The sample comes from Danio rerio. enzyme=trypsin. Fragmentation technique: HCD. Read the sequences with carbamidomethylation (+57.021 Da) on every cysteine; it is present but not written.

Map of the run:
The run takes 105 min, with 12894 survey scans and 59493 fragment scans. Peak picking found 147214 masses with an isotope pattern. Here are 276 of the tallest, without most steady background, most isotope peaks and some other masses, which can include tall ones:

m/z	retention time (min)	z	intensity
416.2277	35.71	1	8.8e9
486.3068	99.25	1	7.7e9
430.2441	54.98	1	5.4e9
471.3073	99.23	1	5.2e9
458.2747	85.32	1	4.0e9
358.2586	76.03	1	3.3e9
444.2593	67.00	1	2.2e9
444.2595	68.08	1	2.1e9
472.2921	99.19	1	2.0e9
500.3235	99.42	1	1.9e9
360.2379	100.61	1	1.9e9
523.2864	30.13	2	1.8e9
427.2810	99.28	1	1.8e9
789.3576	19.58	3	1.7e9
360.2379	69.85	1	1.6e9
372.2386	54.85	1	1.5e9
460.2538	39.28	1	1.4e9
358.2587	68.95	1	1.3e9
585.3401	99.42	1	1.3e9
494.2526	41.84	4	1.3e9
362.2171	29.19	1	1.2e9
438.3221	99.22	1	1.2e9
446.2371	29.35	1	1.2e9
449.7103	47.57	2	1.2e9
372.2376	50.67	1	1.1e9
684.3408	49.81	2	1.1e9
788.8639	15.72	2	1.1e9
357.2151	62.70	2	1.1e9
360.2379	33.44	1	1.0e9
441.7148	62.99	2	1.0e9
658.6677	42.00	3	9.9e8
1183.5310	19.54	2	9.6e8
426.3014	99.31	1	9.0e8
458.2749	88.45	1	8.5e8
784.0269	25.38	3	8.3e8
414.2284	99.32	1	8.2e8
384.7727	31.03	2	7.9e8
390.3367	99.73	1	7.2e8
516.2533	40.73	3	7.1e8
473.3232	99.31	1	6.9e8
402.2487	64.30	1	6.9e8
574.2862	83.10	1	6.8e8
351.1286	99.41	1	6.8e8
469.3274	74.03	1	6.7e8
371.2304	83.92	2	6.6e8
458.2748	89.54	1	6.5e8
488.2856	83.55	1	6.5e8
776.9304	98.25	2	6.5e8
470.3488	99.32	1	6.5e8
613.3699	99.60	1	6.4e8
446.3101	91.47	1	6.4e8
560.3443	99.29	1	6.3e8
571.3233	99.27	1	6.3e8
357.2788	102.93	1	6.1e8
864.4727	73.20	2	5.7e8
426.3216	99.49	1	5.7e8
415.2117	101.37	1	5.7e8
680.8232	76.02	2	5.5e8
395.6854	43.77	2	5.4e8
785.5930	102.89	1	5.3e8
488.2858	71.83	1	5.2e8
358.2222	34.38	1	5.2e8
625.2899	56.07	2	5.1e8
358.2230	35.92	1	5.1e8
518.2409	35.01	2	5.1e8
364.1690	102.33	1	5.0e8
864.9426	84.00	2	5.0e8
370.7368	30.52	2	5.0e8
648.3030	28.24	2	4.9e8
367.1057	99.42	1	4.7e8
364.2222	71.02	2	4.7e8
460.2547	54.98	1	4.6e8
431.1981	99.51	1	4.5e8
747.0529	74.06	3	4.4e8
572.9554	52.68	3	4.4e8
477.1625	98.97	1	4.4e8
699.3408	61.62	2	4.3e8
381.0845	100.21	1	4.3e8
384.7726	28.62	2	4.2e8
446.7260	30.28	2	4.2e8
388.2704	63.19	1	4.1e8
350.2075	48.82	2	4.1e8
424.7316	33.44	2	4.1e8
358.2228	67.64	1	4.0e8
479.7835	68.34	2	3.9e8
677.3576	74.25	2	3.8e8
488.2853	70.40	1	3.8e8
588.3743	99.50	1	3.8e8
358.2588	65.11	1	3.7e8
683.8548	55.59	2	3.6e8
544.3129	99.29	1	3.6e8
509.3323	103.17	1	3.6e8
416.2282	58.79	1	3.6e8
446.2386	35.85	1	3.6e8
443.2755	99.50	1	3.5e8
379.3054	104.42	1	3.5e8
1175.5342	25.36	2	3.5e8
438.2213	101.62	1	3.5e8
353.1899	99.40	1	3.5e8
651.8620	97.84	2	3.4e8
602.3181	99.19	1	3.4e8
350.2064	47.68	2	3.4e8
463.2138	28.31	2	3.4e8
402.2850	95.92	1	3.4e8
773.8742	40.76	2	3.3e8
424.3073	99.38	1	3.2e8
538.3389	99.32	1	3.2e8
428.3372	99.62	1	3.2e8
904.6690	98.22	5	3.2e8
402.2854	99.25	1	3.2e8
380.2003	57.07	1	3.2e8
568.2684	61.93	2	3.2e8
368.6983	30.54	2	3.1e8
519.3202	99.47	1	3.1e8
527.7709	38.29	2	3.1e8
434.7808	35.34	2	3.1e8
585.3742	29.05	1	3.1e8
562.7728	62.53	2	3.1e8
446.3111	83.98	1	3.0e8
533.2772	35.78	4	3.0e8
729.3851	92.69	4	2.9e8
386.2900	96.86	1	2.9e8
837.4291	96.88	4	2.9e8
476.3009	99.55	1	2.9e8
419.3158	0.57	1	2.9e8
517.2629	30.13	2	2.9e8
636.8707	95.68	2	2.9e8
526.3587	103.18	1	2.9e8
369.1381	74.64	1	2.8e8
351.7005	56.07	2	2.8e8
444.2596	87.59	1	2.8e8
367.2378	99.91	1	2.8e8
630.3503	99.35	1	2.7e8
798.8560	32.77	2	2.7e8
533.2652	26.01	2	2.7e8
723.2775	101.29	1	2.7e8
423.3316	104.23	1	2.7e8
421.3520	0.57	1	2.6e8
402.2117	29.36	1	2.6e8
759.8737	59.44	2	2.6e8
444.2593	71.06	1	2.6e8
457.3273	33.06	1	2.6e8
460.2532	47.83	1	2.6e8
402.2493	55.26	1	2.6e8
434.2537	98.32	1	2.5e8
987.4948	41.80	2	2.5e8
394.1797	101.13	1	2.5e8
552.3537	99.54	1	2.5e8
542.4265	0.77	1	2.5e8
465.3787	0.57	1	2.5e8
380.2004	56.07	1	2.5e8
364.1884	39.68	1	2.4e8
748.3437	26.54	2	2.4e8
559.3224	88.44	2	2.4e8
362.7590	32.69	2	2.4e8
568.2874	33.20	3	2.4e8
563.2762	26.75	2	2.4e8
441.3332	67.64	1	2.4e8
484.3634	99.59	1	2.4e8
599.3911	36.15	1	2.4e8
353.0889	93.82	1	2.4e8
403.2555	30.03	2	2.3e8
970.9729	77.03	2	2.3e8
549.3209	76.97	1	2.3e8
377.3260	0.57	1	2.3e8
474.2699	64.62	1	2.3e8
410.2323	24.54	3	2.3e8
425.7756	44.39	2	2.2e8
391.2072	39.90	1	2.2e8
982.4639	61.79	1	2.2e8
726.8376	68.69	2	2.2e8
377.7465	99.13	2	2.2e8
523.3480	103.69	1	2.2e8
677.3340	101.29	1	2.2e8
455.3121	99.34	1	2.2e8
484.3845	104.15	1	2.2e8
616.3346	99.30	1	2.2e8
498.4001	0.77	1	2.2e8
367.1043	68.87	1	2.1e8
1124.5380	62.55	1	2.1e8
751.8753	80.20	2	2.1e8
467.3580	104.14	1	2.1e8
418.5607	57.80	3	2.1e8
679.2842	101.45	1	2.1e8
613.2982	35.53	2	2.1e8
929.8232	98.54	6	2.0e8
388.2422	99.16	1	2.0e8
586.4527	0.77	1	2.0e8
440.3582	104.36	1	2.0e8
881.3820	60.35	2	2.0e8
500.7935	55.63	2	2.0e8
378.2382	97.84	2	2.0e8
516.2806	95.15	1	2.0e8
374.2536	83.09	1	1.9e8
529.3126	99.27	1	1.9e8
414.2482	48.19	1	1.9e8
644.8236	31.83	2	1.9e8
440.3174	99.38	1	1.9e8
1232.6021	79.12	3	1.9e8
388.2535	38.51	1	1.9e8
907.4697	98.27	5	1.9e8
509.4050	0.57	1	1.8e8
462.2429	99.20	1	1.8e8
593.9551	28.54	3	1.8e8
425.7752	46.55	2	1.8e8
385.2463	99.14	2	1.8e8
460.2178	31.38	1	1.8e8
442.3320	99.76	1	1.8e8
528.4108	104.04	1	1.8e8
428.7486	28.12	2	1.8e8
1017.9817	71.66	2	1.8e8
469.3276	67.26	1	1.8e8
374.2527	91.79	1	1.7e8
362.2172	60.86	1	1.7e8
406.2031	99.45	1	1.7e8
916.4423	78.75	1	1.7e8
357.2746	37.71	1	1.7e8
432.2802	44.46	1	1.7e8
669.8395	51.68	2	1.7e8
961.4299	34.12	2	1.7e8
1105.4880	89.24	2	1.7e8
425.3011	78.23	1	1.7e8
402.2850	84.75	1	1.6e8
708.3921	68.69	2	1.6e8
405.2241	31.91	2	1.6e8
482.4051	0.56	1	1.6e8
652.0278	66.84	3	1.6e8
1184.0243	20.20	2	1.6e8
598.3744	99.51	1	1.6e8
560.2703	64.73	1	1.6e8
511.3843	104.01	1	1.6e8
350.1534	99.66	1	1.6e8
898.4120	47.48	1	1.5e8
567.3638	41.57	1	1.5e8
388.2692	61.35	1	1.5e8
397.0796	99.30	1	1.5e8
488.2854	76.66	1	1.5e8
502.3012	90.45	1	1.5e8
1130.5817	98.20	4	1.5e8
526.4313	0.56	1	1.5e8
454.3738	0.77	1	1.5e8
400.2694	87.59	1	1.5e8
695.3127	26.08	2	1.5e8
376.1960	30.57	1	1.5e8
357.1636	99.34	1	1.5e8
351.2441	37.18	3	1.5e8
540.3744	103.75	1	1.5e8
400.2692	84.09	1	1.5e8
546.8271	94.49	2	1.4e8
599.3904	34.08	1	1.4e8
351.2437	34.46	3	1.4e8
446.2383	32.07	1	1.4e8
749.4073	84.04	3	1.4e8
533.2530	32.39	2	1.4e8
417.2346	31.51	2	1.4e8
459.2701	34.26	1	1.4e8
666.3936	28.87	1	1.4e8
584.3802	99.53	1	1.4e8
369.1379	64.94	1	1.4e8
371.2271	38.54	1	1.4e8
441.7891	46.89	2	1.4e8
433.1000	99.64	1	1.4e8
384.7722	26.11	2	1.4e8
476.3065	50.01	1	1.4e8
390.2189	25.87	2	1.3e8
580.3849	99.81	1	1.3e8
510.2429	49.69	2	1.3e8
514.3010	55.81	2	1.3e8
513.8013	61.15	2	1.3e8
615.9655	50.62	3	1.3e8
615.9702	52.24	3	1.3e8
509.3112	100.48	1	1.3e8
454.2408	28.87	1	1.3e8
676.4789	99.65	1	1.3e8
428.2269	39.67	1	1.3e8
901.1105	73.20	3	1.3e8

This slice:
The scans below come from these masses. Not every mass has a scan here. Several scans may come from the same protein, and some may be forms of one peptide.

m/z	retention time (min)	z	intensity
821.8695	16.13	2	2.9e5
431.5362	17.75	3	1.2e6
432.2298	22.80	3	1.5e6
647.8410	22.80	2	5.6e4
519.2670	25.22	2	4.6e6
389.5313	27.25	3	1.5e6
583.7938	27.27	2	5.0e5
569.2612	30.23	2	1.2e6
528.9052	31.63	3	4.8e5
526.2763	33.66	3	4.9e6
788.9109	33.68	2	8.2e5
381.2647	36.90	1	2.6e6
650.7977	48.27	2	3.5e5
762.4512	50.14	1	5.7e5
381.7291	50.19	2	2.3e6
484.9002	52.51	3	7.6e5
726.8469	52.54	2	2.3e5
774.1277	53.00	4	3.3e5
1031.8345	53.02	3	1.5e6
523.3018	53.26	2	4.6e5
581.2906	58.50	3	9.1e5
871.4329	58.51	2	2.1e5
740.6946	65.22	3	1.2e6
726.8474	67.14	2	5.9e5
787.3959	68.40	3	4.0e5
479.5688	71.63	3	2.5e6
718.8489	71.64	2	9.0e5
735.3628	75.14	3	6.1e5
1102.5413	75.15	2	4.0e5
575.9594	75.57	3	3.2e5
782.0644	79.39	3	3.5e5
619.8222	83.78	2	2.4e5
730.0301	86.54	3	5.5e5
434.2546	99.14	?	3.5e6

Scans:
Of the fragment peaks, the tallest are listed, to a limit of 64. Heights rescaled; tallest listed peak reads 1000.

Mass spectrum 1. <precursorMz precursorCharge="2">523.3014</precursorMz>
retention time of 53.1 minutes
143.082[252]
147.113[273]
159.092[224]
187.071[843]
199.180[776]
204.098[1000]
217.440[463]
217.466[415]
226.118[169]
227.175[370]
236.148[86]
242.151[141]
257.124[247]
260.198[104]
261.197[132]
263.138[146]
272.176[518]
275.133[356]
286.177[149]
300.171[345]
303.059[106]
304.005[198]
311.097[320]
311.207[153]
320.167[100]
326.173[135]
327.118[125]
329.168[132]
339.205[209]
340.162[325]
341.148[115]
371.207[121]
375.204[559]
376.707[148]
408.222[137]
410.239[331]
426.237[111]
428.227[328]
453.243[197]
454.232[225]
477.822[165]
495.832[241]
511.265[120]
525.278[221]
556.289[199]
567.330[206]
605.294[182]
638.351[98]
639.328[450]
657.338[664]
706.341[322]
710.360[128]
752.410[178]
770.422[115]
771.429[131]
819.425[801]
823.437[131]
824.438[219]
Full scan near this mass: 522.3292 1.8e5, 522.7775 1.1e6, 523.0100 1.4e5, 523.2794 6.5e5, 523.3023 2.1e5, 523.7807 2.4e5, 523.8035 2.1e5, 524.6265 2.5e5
Marked peaks: 147.113 y1 | 375.204 y3 | 605.294 y5 | 706.341 y6 | 819.425 y7 | 227.175 b2 | 199.180 a2
Peptide call: IILTTEPMK - near certain

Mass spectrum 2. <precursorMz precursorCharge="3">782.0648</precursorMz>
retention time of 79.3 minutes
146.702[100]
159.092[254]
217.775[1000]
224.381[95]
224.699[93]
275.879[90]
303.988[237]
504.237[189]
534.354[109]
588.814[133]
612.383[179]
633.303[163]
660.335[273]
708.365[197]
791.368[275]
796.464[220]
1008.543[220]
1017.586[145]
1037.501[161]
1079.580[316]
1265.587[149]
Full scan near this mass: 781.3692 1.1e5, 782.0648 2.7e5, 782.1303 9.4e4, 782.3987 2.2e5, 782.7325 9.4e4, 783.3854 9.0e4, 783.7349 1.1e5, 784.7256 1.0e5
Marked peaks: 504.237 y4 | 660.335 y6 | 791.368 y7 | 1037.501 y9 | 1265.587 y11 | 633.303 y11^2+ | 612.383 b6 | 796.464 b8 | 1008.543 b10 | 1079.580 b11 | 588.814 b12^2+
Peptide call: RVVVSAPSPDAPMFVMGVNQDK - very likely

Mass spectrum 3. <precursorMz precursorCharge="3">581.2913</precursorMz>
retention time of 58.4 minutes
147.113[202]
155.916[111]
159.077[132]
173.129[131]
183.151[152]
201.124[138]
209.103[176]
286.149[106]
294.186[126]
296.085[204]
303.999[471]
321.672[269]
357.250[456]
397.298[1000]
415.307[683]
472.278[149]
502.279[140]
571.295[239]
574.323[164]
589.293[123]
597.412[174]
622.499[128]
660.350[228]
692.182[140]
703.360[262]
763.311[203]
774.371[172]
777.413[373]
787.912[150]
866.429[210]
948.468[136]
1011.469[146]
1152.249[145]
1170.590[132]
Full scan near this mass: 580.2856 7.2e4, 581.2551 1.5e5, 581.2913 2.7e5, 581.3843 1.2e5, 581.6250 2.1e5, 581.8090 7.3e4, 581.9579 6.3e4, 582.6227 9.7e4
Marked peaks: 147.113 y1 | 357.250 y3 | 472.278 y4 | 777.413 y7 | 1011.469 y9 | 209.103 b2 | 502.279 b5 | 660.350 b7 | 571.295 b6-18 | 286.149 b6-18^2+ | 321.672 b7-18^2+
Peptide call: HAPPVSAASM(ox)SAFDPLK - near certain

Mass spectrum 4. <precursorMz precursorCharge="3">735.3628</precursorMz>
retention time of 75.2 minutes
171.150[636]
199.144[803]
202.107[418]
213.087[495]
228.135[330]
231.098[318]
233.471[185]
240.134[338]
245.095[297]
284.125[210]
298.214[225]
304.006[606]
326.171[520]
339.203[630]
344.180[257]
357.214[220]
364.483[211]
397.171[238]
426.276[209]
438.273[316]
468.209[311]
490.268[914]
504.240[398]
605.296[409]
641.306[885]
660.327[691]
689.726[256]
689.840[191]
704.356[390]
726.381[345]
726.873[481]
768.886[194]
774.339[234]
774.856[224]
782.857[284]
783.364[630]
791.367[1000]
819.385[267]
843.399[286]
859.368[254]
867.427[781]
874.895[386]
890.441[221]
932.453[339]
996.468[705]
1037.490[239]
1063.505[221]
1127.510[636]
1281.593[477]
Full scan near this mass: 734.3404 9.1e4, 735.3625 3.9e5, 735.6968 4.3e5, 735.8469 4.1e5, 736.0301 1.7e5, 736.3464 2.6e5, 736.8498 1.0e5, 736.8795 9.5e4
Compared with scan 2, this peptide measures about 140.11 Da lighter. Recurring here: that scan's y4, y6, y7 and y9.
Marked peaks: 504.240 y4 | 660.327 y6 | 791.367 y7 | 890.441 y8 | 1037.490 y9 | 1281.593 y11 | 641.306 y11^2+ | 782.857 y14^2+ | 874.895 y16^2+ | 199.144 b2 | 298.214 b3 | 774.339 y7-17 | 438.273 b5-18 | 171.150 a2 | 284.125 internal PDA | 357.214 internal VVSA | 397.171 internal PSPD | 468.209 internal PSPDA
Peptide call: VVVSAPSPDAPM(ox)FVMGVNQDK - near certain
Apparently also in the isolation window: ETIMEYVDPVM(ox)K (2+, m/z 735.85): 231.098 b2 | 344.180 b3 | 490.268 y4 | 605.296 y5 | 867.427 y7 | 996.468 y8 | 1127.510 y9

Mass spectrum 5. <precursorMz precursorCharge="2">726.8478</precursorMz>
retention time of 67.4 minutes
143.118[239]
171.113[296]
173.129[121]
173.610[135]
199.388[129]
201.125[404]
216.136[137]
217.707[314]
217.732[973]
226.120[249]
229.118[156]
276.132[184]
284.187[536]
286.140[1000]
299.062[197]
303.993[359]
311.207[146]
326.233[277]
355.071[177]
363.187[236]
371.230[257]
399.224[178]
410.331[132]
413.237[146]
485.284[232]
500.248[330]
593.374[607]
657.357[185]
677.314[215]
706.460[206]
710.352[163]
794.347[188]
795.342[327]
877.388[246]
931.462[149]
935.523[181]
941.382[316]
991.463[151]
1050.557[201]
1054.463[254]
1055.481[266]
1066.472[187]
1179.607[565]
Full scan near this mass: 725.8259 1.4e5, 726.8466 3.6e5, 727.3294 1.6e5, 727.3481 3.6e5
Marked peaks: 363.187 y3 | 500.248 y4 | 794.347 y6 | 941.382 y7 | 1054.463 y8 | 677.314 y11^2+ | 171.113 b2 | 286.140 b3 | 399.224 b4 | 877.388 y7-64 | 143.118 a2 | 371.230 a4 | 413.237 internal ADLL
Peptide call: VADLLM(ox)YMHSKE - very likely

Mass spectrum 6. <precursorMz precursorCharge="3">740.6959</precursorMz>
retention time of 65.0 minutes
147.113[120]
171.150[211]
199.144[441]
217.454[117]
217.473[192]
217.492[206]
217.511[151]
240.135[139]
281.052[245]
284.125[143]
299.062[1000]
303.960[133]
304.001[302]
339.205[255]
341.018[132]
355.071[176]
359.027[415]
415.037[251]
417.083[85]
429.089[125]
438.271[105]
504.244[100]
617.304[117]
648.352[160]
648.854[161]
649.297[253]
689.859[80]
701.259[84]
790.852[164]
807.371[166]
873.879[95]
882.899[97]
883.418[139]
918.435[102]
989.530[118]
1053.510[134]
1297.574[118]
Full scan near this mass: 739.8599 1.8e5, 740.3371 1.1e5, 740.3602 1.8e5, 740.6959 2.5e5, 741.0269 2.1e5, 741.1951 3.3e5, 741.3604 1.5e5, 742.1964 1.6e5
Relative to scan 4, this peptide measures about 16.00 Da heavier. Recurring here: scan 4's b2 and y4. Moved by the same mass, divided by the ion's charge: scan 4's y7 to 807.371, y9 to 1053.510, y11 to 1297.574, y11^2+ to 649.297, y14^2+ to 790.852.
Marked peaks: 147.113 y1 | 504.244 y4 | 807.371 y7 | 1053.510 y9 | 1297.574 y11 | 649.297 y11^2+ | 790.852 y14^2+ | 882.899 y16^2+ | 918.435 y17^2+ | 199.144 b2 | 617.304 y11-64^2+ | 873.879 y16-18^2+ | 438.271 b5-18 | 171.150 a2 | 284.125 internal PDA
Peptide call: VVVSAPSPDAPM(ox)FVM(ox)GVNQDK - very likely

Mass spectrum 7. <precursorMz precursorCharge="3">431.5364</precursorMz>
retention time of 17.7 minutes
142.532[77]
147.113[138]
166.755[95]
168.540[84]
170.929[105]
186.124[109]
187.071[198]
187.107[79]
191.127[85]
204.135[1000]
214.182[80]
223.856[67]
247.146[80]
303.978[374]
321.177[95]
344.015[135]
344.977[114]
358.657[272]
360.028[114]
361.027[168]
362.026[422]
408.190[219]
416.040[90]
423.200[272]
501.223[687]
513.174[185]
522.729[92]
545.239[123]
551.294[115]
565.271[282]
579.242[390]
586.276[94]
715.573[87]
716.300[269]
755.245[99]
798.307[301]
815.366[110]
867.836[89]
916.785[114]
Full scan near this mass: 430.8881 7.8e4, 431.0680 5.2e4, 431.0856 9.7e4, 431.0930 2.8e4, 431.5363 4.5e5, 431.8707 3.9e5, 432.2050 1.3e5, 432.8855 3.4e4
Marked peaks: 147.113 y1 | 204.135 y2 | 579.242 y5 | 716.300 y6 | 358.657 y6^2+ | 815.366 y7 | 408.190 y7^2+ | 501.223 y9^2+ | 565.271 y10^2+ | 423.200 b7^2+ | 545.239 b9^2+ | 186.124 y2-18 | 187.107 y2-17 | 187.071 internal GE | 513.174 internal HMED
Peptide call: YKGEVHMEDGK - near certain

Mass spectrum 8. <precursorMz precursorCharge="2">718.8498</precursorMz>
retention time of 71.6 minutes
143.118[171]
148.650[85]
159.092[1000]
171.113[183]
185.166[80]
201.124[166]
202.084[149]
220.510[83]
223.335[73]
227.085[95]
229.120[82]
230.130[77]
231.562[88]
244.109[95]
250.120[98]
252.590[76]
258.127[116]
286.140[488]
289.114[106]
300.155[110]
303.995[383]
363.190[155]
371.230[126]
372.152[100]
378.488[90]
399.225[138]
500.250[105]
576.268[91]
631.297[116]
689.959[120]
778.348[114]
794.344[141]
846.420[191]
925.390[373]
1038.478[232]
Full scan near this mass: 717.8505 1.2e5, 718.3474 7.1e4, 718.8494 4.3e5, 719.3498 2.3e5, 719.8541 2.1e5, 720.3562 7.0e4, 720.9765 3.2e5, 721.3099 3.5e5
Compared with scan 5, this peptide measures about 16.00 Da lighter. Shared peaks include scan 5's b2, b3, b4, y3, y4 and y6. Shifted by that mass: that scan's y7 to 925.390, y8 to 1038.478.
Marked peaks: 363.190 y3 | 500.250 y4 | 631.297 y5 | 794.344 y6 | 925.390 y7 | 1038.478 y8 | 171.113 b2 | 286.140 b3 | 399.225 b4 | 143.118 a2 | 371.230 a4 | 300.155 internal ADL
Peptide call: VADLLMYMHSKE - near certain

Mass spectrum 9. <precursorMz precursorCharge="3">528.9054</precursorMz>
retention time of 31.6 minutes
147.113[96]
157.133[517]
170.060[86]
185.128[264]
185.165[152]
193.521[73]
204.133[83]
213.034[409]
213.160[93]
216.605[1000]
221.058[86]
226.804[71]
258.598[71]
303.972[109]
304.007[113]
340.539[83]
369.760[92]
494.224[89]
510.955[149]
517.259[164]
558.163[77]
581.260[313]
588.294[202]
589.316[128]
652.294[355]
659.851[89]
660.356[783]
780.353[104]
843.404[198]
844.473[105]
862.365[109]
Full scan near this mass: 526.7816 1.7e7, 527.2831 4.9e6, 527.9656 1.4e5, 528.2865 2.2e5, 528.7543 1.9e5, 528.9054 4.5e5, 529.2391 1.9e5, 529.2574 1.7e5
Marked peaks: 147.113 y1 | 494.224 y4 | 581.260 y5 | 652.294 y6 | 780.353 y8 | 862.365 b7 | 517.259 y5-64 | 588.294 y6-64
Peptide call: WKPDYDGAASEM(ox)AK - very likely

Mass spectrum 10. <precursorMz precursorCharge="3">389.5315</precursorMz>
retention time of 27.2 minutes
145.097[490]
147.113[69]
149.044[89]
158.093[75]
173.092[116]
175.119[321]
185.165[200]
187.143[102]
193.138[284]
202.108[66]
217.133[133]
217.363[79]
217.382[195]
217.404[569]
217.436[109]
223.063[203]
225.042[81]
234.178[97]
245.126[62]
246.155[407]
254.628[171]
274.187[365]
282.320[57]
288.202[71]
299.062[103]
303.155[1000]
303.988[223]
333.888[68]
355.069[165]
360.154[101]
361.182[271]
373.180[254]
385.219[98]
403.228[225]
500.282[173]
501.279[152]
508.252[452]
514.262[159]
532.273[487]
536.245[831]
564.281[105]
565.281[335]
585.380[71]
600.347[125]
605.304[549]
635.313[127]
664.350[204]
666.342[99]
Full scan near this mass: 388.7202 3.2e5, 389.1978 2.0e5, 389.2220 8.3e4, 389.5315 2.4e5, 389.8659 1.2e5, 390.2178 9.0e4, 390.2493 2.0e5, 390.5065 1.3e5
Marked peaks: 175.119 y1 | 274.187 y2 | 403.228 y3 | 532.273 y4 | 373.180 b3 | 536.245 b4 | 635.313 b5 | 158.093 y1-17 | 385.219 y3-18 | 514.262 y4-18 | 508.252 a4
Peptide call: TRDYVEEVR - near certain

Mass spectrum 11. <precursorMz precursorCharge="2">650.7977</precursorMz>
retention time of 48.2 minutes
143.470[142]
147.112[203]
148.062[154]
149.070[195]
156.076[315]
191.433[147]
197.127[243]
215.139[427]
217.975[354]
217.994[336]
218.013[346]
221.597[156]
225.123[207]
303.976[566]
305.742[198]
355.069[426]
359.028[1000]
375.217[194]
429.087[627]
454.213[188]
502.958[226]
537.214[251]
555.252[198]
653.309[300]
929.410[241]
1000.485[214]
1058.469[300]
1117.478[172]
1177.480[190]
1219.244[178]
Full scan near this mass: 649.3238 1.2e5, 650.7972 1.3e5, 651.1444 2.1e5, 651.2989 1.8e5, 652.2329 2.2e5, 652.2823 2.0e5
Marked peaks: 147.112 y1 | 454.213 y3 | 555.252 y4 | 929.410 y7 | 1058.469 y8 | 225.123 b2-18 | 215.139 a2
Peptide call: EIENYPTCFK - very likely

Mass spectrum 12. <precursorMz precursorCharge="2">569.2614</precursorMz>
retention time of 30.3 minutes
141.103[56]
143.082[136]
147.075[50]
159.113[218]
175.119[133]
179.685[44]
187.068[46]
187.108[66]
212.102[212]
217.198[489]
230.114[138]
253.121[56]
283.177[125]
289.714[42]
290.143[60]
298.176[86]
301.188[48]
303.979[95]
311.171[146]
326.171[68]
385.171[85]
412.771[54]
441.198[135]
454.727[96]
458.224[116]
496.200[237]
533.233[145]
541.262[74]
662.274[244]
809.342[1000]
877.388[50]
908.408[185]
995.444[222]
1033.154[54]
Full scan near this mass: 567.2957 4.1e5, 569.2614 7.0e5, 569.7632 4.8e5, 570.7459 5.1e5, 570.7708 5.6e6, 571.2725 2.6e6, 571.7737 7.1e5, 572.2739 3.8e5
Marked peaks: 175.119 y1 | 290.143 y2 | 533.233 y4 | 662.274 y5 | 809.342 y6 | 908.408 y7 | 995.444 y8 | 143.082 b2 | 230.114 b3 | 212.102 b3-18 | 311.171 b4-18 | 159.113 internal SV-28 | 187.108 internal SV
Peptide call: AASVFENEDR - near certain

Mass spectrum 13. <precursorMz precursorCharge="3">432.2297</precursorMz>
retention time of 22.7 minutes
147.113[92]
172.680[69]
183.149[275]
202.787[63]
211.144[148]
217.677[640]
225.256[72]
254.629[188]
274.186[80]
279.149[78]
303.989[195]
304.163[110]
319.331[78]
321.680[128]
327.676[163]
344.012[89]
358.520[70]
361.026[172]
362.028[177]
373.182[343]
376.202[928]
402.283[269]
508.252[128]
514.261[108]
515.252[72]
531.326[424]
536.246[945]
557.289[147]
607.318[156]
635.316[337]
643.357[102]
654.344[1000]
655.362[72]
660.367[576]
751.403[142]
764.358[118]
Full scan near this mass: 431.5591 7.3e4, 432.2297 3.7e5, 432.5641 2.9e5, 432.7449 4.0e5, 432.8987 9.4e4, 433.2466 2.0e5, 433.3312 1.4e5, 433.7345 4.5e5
Relative to scan 10, the neutral mass is about 128.09 Da heavier. Recurring here: that scan's b3, b4 and b5. Moved by the same mass: that scan's y2 to 402.283 (y3 here), y3 to 531.326 (y4 here), y4 to 660.367 (y5 here).
Marked peaks: 147.113 y1 | 402.283 y3 | 531.326 y4 | 660.367 y5 | 373.182 b3 | 536.246 b4 | 635.316 b5 | 764.358 b6 | 321.680 y5-18^2+ | 508.252 a4 | 607.318 a5 | 514.261 internal EEVR
Peptide call: TRDYVEEVRK - near certain

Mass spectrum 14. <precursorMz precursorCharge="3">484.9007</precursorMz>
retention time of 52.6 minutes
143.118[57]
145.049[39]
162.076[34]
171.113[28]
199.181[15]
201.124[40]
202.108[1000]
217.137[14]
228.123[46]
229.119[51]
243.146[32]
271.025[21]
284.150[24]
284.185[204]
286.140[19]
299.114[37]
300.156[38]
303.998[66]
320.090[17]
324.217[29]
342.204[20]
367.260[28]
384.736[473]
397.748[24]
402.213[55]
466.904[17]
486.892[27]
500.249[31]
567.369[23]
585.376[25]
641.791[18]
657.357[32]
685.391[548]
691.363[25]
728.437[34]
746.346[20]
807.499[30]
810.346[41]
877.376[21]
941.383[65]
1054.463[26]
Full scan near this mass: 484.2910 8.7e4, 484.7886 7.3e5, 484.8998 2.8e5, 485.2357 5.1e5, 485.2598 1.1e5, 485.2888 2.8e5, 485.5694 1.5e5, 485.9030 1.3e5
The same neutral mass as scan 5, at another charge, but 15 min earlier. A modification may sit on another residue here, which would move the fragments between the two sites. The peaks in common include scan 5's b2, b3, y4, y7 and y8.
Marked peaks: 500.249 y4 | 810.346 y6 | 941.383 y7 | 1054.463 y8 | 641.791 y10^2+ | 171.113 b2 | 286.140 b3 | 746.346 y6-64 | 143.118 a2
Peptide call: VADLLMYM(ox)HSKE - very likely

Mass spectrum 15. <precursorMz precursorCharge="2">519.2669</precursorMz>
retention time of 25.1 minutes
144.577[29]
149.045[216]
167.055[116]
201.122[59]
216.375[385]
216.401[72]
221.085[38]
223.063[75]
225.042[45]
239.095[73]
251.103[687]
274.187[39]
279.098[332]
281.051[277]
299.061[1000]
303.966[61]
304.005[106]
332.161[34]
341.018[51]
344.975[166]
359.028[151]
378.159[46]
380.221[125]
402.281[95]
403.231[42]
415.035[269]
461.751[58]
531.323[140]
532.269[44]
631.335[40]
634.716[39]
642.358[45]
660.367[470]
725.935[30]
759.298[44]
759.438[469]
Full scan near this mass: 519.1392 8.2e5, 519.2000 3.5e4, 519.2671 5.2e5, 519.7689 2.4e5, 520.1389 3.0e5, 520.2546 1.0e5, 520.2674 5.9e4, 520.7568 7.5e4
Against scan 13, the neutral mass is about 257.15 Da lighter. Recurring here: that scan's y3, y4 and y5. Shifted by that mass: that scan's b4 to 279.098 (b2 here), b5 to 378.159 (b3 here).
Marked peaks: 402.281 y3 | 531.323 y4 | 660.367 y5 | 759.438 y6 | 380.221 y6^2+ | 461.751 y7^2+ | 279.098 b2 | 378.159 b3 | 642.358 y5-18 | 251.103 a2
Peptide call: DYVEEVRK - near certain

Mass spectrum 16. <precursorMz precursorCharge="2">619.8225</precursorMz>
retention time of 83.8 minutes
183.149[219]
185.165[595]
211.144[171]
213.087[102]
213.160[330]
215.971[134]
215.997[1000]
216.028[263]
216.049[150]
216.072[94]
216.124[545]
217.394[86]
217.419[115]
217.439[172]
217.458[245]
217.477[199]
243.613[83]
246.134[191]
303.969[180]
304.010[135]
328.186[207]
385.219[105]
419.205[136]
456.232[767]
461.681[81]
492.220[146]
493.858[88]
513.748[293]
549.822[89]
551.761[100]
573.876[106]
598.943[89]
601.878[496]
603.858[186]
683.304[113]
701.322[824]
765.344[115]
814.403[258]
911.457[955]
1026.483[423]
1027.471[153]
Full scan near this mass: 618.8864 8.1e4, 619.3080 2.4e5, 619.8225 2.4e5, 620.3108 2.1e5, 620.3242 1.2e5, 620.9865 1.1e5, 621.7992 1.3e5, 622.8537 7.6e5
Marked peaks: 385.219 y3 | 701.322 y7 | 814.403 y8 | 911.457 y9 | 456.232 y9^2+ | 1026.483 y10 | 513.748 y10^2+ | 213.160 b2 | 328.186 b3 | 683.304 y7-18 | 185.165 a2 | 183.149 internal PL-28 | 211.144 internal PL | 213.087 internal DP
Peptide call: VLDPLGGSDTHK - very likely

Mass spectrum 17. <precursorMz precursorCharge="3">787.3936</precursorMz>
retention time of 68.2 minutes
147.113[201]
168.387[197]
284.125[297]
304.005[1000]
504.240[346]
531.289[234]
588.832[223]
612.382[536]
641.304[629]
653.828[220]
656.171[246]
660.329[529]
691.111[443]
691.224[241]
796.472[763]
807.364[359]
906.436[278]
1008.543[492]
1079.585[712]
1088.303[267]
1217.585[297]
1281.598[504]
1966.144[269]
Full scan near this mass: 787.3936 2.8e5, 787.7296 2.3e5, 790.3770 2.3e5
Relative to scan 2, this peptide measures about 15.99 Da heavier. Recurring here: scan 2's b6, b8, b10, b11, y4 and y6. Shifted by that mass, divided by the ion's charge: that scan's y7 to 807.364, y11 to 1281.598, y11^2+ to 641.304.
Marked peaks: 147.113 y1 | 504.240 y4 | 660.329 y6 | 807.364 y7 | 906.436 y8 | 1281.598 y11 | 641.304 y11^2+ | 612.382 b6 | 796.472 b8 | 1008.543 b10 | 1079.585 b11 | 588.832 b12^2+ | 531.289 b11-18^2+ | 284.125 internal PDA
Peptide call: RVVVSAPSPDAPMFVM(ox)GVNQDK - very likely

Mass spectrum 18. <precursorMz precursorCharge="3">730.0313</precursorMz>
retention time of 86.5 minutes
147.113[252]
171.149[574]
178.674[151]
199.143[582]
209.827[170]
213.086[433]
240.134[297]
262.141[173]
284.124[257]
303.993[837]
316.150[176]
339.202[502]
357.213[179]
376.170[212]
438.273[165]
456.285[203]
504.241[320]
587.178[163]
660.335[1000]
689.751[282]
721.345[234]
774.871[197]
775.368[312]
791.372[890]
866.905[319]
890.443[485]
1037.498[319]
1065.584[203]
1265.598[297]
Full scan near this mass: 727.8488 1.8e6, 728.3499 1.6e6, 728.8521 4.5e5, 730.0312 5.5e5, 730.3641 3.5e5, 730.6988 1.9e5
Compared with scan 4, this peptide measures about 15.99 Da lighter. Shared peaks include scan 4's b2, y4, y6, y7, y8 and y9. Shifted by that mass, divided by the ion's charge: scan 4's y11 to 1265.598, y14^2+ to 774.871, y16^2+ to 866.905.
Marked peaks: 147.113 y1 | 262.141 y2 | 504.241 y4 | 660.335 y6 | 791.372 y7 | 890.443 y8 | 1037.498 y9 | 1265.598 y11 | 774.871 y14^2+ | 866.905 y16^2+ | 199.143 b2 | 456.285 b5 | 438.273 b5-18 | 171.149 a2 | 213.086 internal PD | 284.124 internal PDA | 357.213 internal VVSA | 376.170 internal PMF | 775.368 y14^2+ isotope
Peptide call: VVVSAPSPDAPMFVMGVNQDK - near certain

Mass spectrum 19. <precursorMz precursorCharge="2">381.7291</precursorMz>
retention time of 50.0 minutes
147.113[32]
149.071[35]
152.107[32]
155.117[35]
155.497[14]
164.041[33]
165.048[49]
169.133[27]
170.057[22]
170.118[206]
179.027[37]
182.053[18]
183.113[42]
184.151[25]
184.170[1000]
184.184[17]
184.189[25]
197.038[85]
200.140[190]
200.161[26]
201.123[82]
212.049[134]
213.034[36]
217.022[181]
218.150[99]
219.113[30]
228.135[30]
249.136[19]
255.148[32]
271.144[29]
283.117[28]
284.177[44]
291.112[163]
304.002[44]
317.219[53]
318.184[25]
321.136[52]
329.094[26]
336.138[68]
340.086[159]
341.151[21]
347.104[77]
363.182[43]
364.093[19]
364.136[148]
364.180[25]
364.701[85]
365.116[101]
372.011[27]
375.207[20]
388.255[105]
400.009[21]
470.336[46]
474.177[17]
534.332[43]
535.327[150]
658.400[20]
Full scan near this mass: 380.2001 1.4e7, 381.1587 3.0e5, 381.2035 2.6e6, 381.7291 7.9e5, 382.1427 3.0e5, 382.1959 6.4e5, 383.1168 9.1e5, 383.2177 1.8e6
Marked peaks: 147.113 y1 | 218.150 y2 | 317.219 y3 | 388.255 y4 | 535.327 y5 | 228.135 b2 | 375.207 b3 | 201.123 y2-17 | 200.140 a2
Peptide call: NLFAVAK - near certain

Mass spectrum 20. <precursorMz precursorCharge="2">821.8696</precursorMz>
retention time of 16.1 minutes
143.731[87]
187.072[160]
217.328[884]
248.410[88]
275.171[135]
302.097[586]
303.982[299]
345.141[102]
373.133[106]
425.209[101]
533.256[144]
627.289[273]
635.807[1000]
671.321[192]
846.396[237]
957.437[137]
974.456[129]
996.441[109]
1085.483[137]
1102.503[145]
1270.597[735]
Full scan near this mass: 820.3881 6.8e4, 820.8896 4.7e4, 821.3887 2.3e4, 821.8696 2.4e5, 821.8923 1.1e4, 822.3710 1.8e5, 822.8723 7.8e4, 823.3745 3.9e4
Marked peaks: 275.171 y2 | 533.256 y4 | 846.396 y7 | 974.456 y8 | 1102.503 y9 | 1270.597 y11 | 635.807 y11^2+ | 671.321 y12^2+ | 187.072 b2 | 302.097 b3 | 373.133 b4 | 957.437 y8-17 | 1085.483 y9-17 | 627.289 y11-17^2+ | 345.141 a4
Peptide call: GEDAPAQQQNAEEQK - near certain

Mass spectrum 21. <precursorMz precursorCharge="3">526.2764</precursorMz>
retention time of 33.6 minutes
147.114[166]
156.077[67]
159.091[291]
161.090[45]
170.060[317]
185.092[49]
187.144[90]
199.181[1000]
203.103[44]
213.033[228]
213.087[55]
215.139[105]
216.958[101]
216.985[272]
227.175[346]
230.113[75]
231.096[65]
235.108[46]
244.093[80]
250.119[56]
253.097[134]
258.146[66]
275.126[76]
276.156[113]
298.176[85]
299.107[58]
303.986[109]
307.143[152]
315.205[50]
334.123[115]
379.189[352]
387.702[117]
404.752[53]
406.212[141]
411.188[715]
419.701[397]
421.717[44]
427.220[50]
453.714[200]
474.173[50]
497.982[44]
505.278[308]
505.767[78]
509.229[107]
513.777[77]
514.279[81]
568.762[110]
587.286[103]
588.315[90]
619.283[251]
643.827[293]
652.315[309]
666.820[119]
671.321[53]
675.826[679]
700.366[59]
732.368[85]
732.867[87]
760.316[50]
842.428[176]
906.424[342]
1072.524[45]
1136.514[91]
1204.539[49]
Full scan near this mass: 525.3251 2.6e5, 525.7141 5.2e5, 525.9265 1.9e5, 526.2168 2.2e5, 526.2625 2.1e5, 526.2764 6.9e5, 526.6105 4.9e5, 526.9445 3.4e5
Compared with scan 1, this peptide measures about 531.22 Da heavier. The peaks in common include scan 1's b2 and y1. Moved by the same mass: scan 1's y3 to 906.424 (y7 here), y5 to 1136.514 (y9 here).
Marked peaks: 147.114 y1 | 276.156 y2 | 203.103 y3^2+ | 906.424 y7 | 453.714 y7^2+ | 1136.514 y9 | 568.762 y9^2+ | 619.283 y10^2+ | 675.826 y11^2+ | 732.368 y12^2+ | 227.175 b2 | 258.146 y2-18 | 842.428 y7-64 | 421.717 y7-64^2+ | 509.229 y8-18^2+ | 587.286 y10-64^2+ | 643.827 y11-64^2+ | 666.820 y11-18^2+ | 700.366 y12-64^2+ | 513.777 b9-17^2+ | 199.181 a2 | 760.316 internal PM(ox)KEEE | 514.279 b9-17^2+ isotope | 732.867 y12^2+ isotope
Peptide call: IILTTEPM(ox)KEEEK - near certain

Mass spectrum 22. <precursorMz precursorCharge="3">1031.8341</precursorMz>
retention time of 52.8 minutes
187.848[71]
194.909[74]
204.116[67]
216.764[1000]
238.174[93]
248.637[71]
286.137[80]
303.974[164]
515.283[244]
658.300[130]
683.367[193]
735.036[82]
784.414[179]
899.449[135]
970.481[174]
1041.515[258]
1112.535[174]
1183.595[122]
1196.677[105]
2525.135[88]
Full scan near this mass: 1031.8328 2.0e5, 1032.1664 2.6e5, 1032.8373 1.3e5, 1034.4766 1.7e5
Marked peaks: 515.283 y5 | 683.367 y7 | 784.414 y8 | 899.449 y9 | 970.481 y10 | 1041.515 y11 | 1183.595 y13 | 658.300 b6 | 1112.535 y25-18^2+ | 286.137 internal PTS
Peptide call: TESKPDPPPTSASTEAAATAAAAADTPAPAAEK - very likely

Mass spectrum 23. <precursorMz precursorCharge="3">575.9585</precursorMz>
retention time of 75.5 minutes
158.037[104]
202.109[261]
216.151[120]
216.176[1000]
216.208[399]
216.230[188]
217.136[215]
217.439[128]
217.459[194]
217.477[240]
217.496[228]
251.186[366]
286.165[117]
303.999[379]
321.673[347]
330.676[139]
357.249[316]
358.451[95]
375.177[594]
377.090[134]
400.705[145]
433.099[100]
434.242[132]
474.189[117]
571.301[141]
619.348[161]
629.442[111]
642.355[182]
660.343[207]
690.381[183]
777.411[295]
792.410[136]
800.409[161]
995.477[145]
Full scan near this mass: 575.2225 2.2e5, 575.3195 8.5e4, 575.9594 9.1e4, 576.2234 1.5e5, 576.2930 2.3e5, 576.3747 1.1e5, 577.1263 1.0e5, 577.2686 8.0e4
Against scan 3, this peptide measures about 16.00 Da lighter. Recurring here: that scan's b7, y3 and y7. Moved by the same mass: scan 3's y9 to 995.477.
Marked peaks: 357.249 y3 | 619.348 y5 | 690.381 y6 | 777.411 y7 | 995.477 y9 | 202.109 b4^2+ | 660.343 b7 | 330.676 b7^2+ | 571.301 b6-18 | 321.673 b7-18^2+ | 800.409 b9-18 | 400.705 b9-18^2+
Peptide call: HAPPVSAASMSAFDPLK - very likely

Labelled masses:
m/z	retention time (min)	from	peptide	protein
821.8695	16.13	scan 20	GEDAPAQQQNAEEQK	vat1
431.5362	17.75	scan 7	YKGEVHMEDGK	gapdh-2
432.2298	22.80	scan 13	TRDYVEEVRK	vat1
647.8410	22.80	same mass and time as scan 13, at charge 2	TRDYVEEVRK	vat1
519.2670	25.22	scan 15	DYVEEVRK	vat1
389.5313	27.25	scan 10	TRDYVEEVR	vat1
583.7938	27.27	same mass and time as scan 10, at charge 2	TRDYVEEVR	vat1
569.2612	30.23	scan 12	AASVFENEDR	napgb
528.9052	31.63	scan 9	WKPDYDGAASEM(ox)AK	napgb
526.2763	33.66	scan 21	IILTTEPM(ox)KEEEK	vat1
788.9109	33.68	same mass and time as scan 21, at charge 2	IILTTEPM(ox)KEEEK	vat1
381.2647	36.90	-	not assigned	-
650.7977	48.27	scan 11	EIENYPTCFK	napgb
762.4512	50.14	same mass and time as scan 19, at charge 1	NLFAVAK	vat1
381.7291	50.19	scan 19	NLFAVAK	vat1
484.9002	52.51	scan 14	VADLLMYM(ox)HSKE	gapdh-2
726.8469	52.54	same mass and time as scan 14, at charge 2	VADLLMYM(ox)HSKE	gapdh-2
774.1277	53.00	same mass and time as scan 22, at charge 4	TESKPDPPPTSASTEAAATAAAAADTPAPAAEK	vat1
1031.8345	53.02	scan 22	TESKPDPPPTSASTEAAATAAAAADTPAPAAEK	vat1
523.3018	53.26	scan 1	IILTTEPMK	vat1
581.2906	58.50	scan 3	HAPPVSAASM(ox)SAFDPLK	tfg
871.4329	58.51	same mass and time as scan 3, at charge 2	HAPPVSAASM(ox)SAFDPLK	tfg
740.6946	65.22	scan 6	VVVSAPSPDAPM(ox)FVM(ox)GVNQDK	gapdh-2
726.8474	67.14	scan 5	VADLLM(ox)YMHSKE	gapdh-2
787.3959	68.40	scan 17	RVVVSAPSPDAPMFVM(ox)GVNQDK	gapdh-2
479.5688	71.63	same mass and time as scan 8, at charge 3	VADLLMYMHSKE	gapdh-2
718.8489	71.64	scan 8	VADLLMYMHSKE	gapdh-2
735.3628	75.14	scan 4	VVVSAPSPDAPM(ox)FVMGVNQDK	gapdh-2
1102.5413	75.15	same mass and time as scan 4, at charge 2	VVVSAPSPDAPM(ox)FVMGVNQDK	gapdh-2
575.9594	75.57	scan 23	HAPPVSAASMSAFDPLK	tfg
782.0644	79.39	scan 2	RVVVSAPSPDAPMFVMGVNQDK	gapdh-2
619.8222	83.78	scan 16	VLDPLGGSDTHK	vat1
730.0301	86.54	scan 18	VVVSAPSPDAPMFVMGVNQDK	gapdh-2
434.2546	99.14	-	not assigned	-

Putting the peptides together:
- Scans 1, 10, 13, 15, 16, 19, 20, 21 and 22: 9 peptides of Synaptic vesicle membrane protein VAT-1 homolog (vat1, Q8JFV8). These scans cover residues 3-17, 30-62, 264-273, 282-293, 319-325 and 405-417 of its 484 residues.
- Scans 2, 4, 5, 6, 7, 8, 14, 17 and 18: 4 peptides of Glyceraldehyde-3-phosphate dehydrogenase 2 (gapdh-2, Q5MJ86). These scans cover residues 55-65, 117-138 and 324-335 of its 335 residues.
- Scans 9, 11 and 12: 3 peptides of Gamma-soluble NSF attachment protein (napgb, Q6DGJ7). These scans cover residues 27-40, 140-149 and 186-195 of its 311 residues.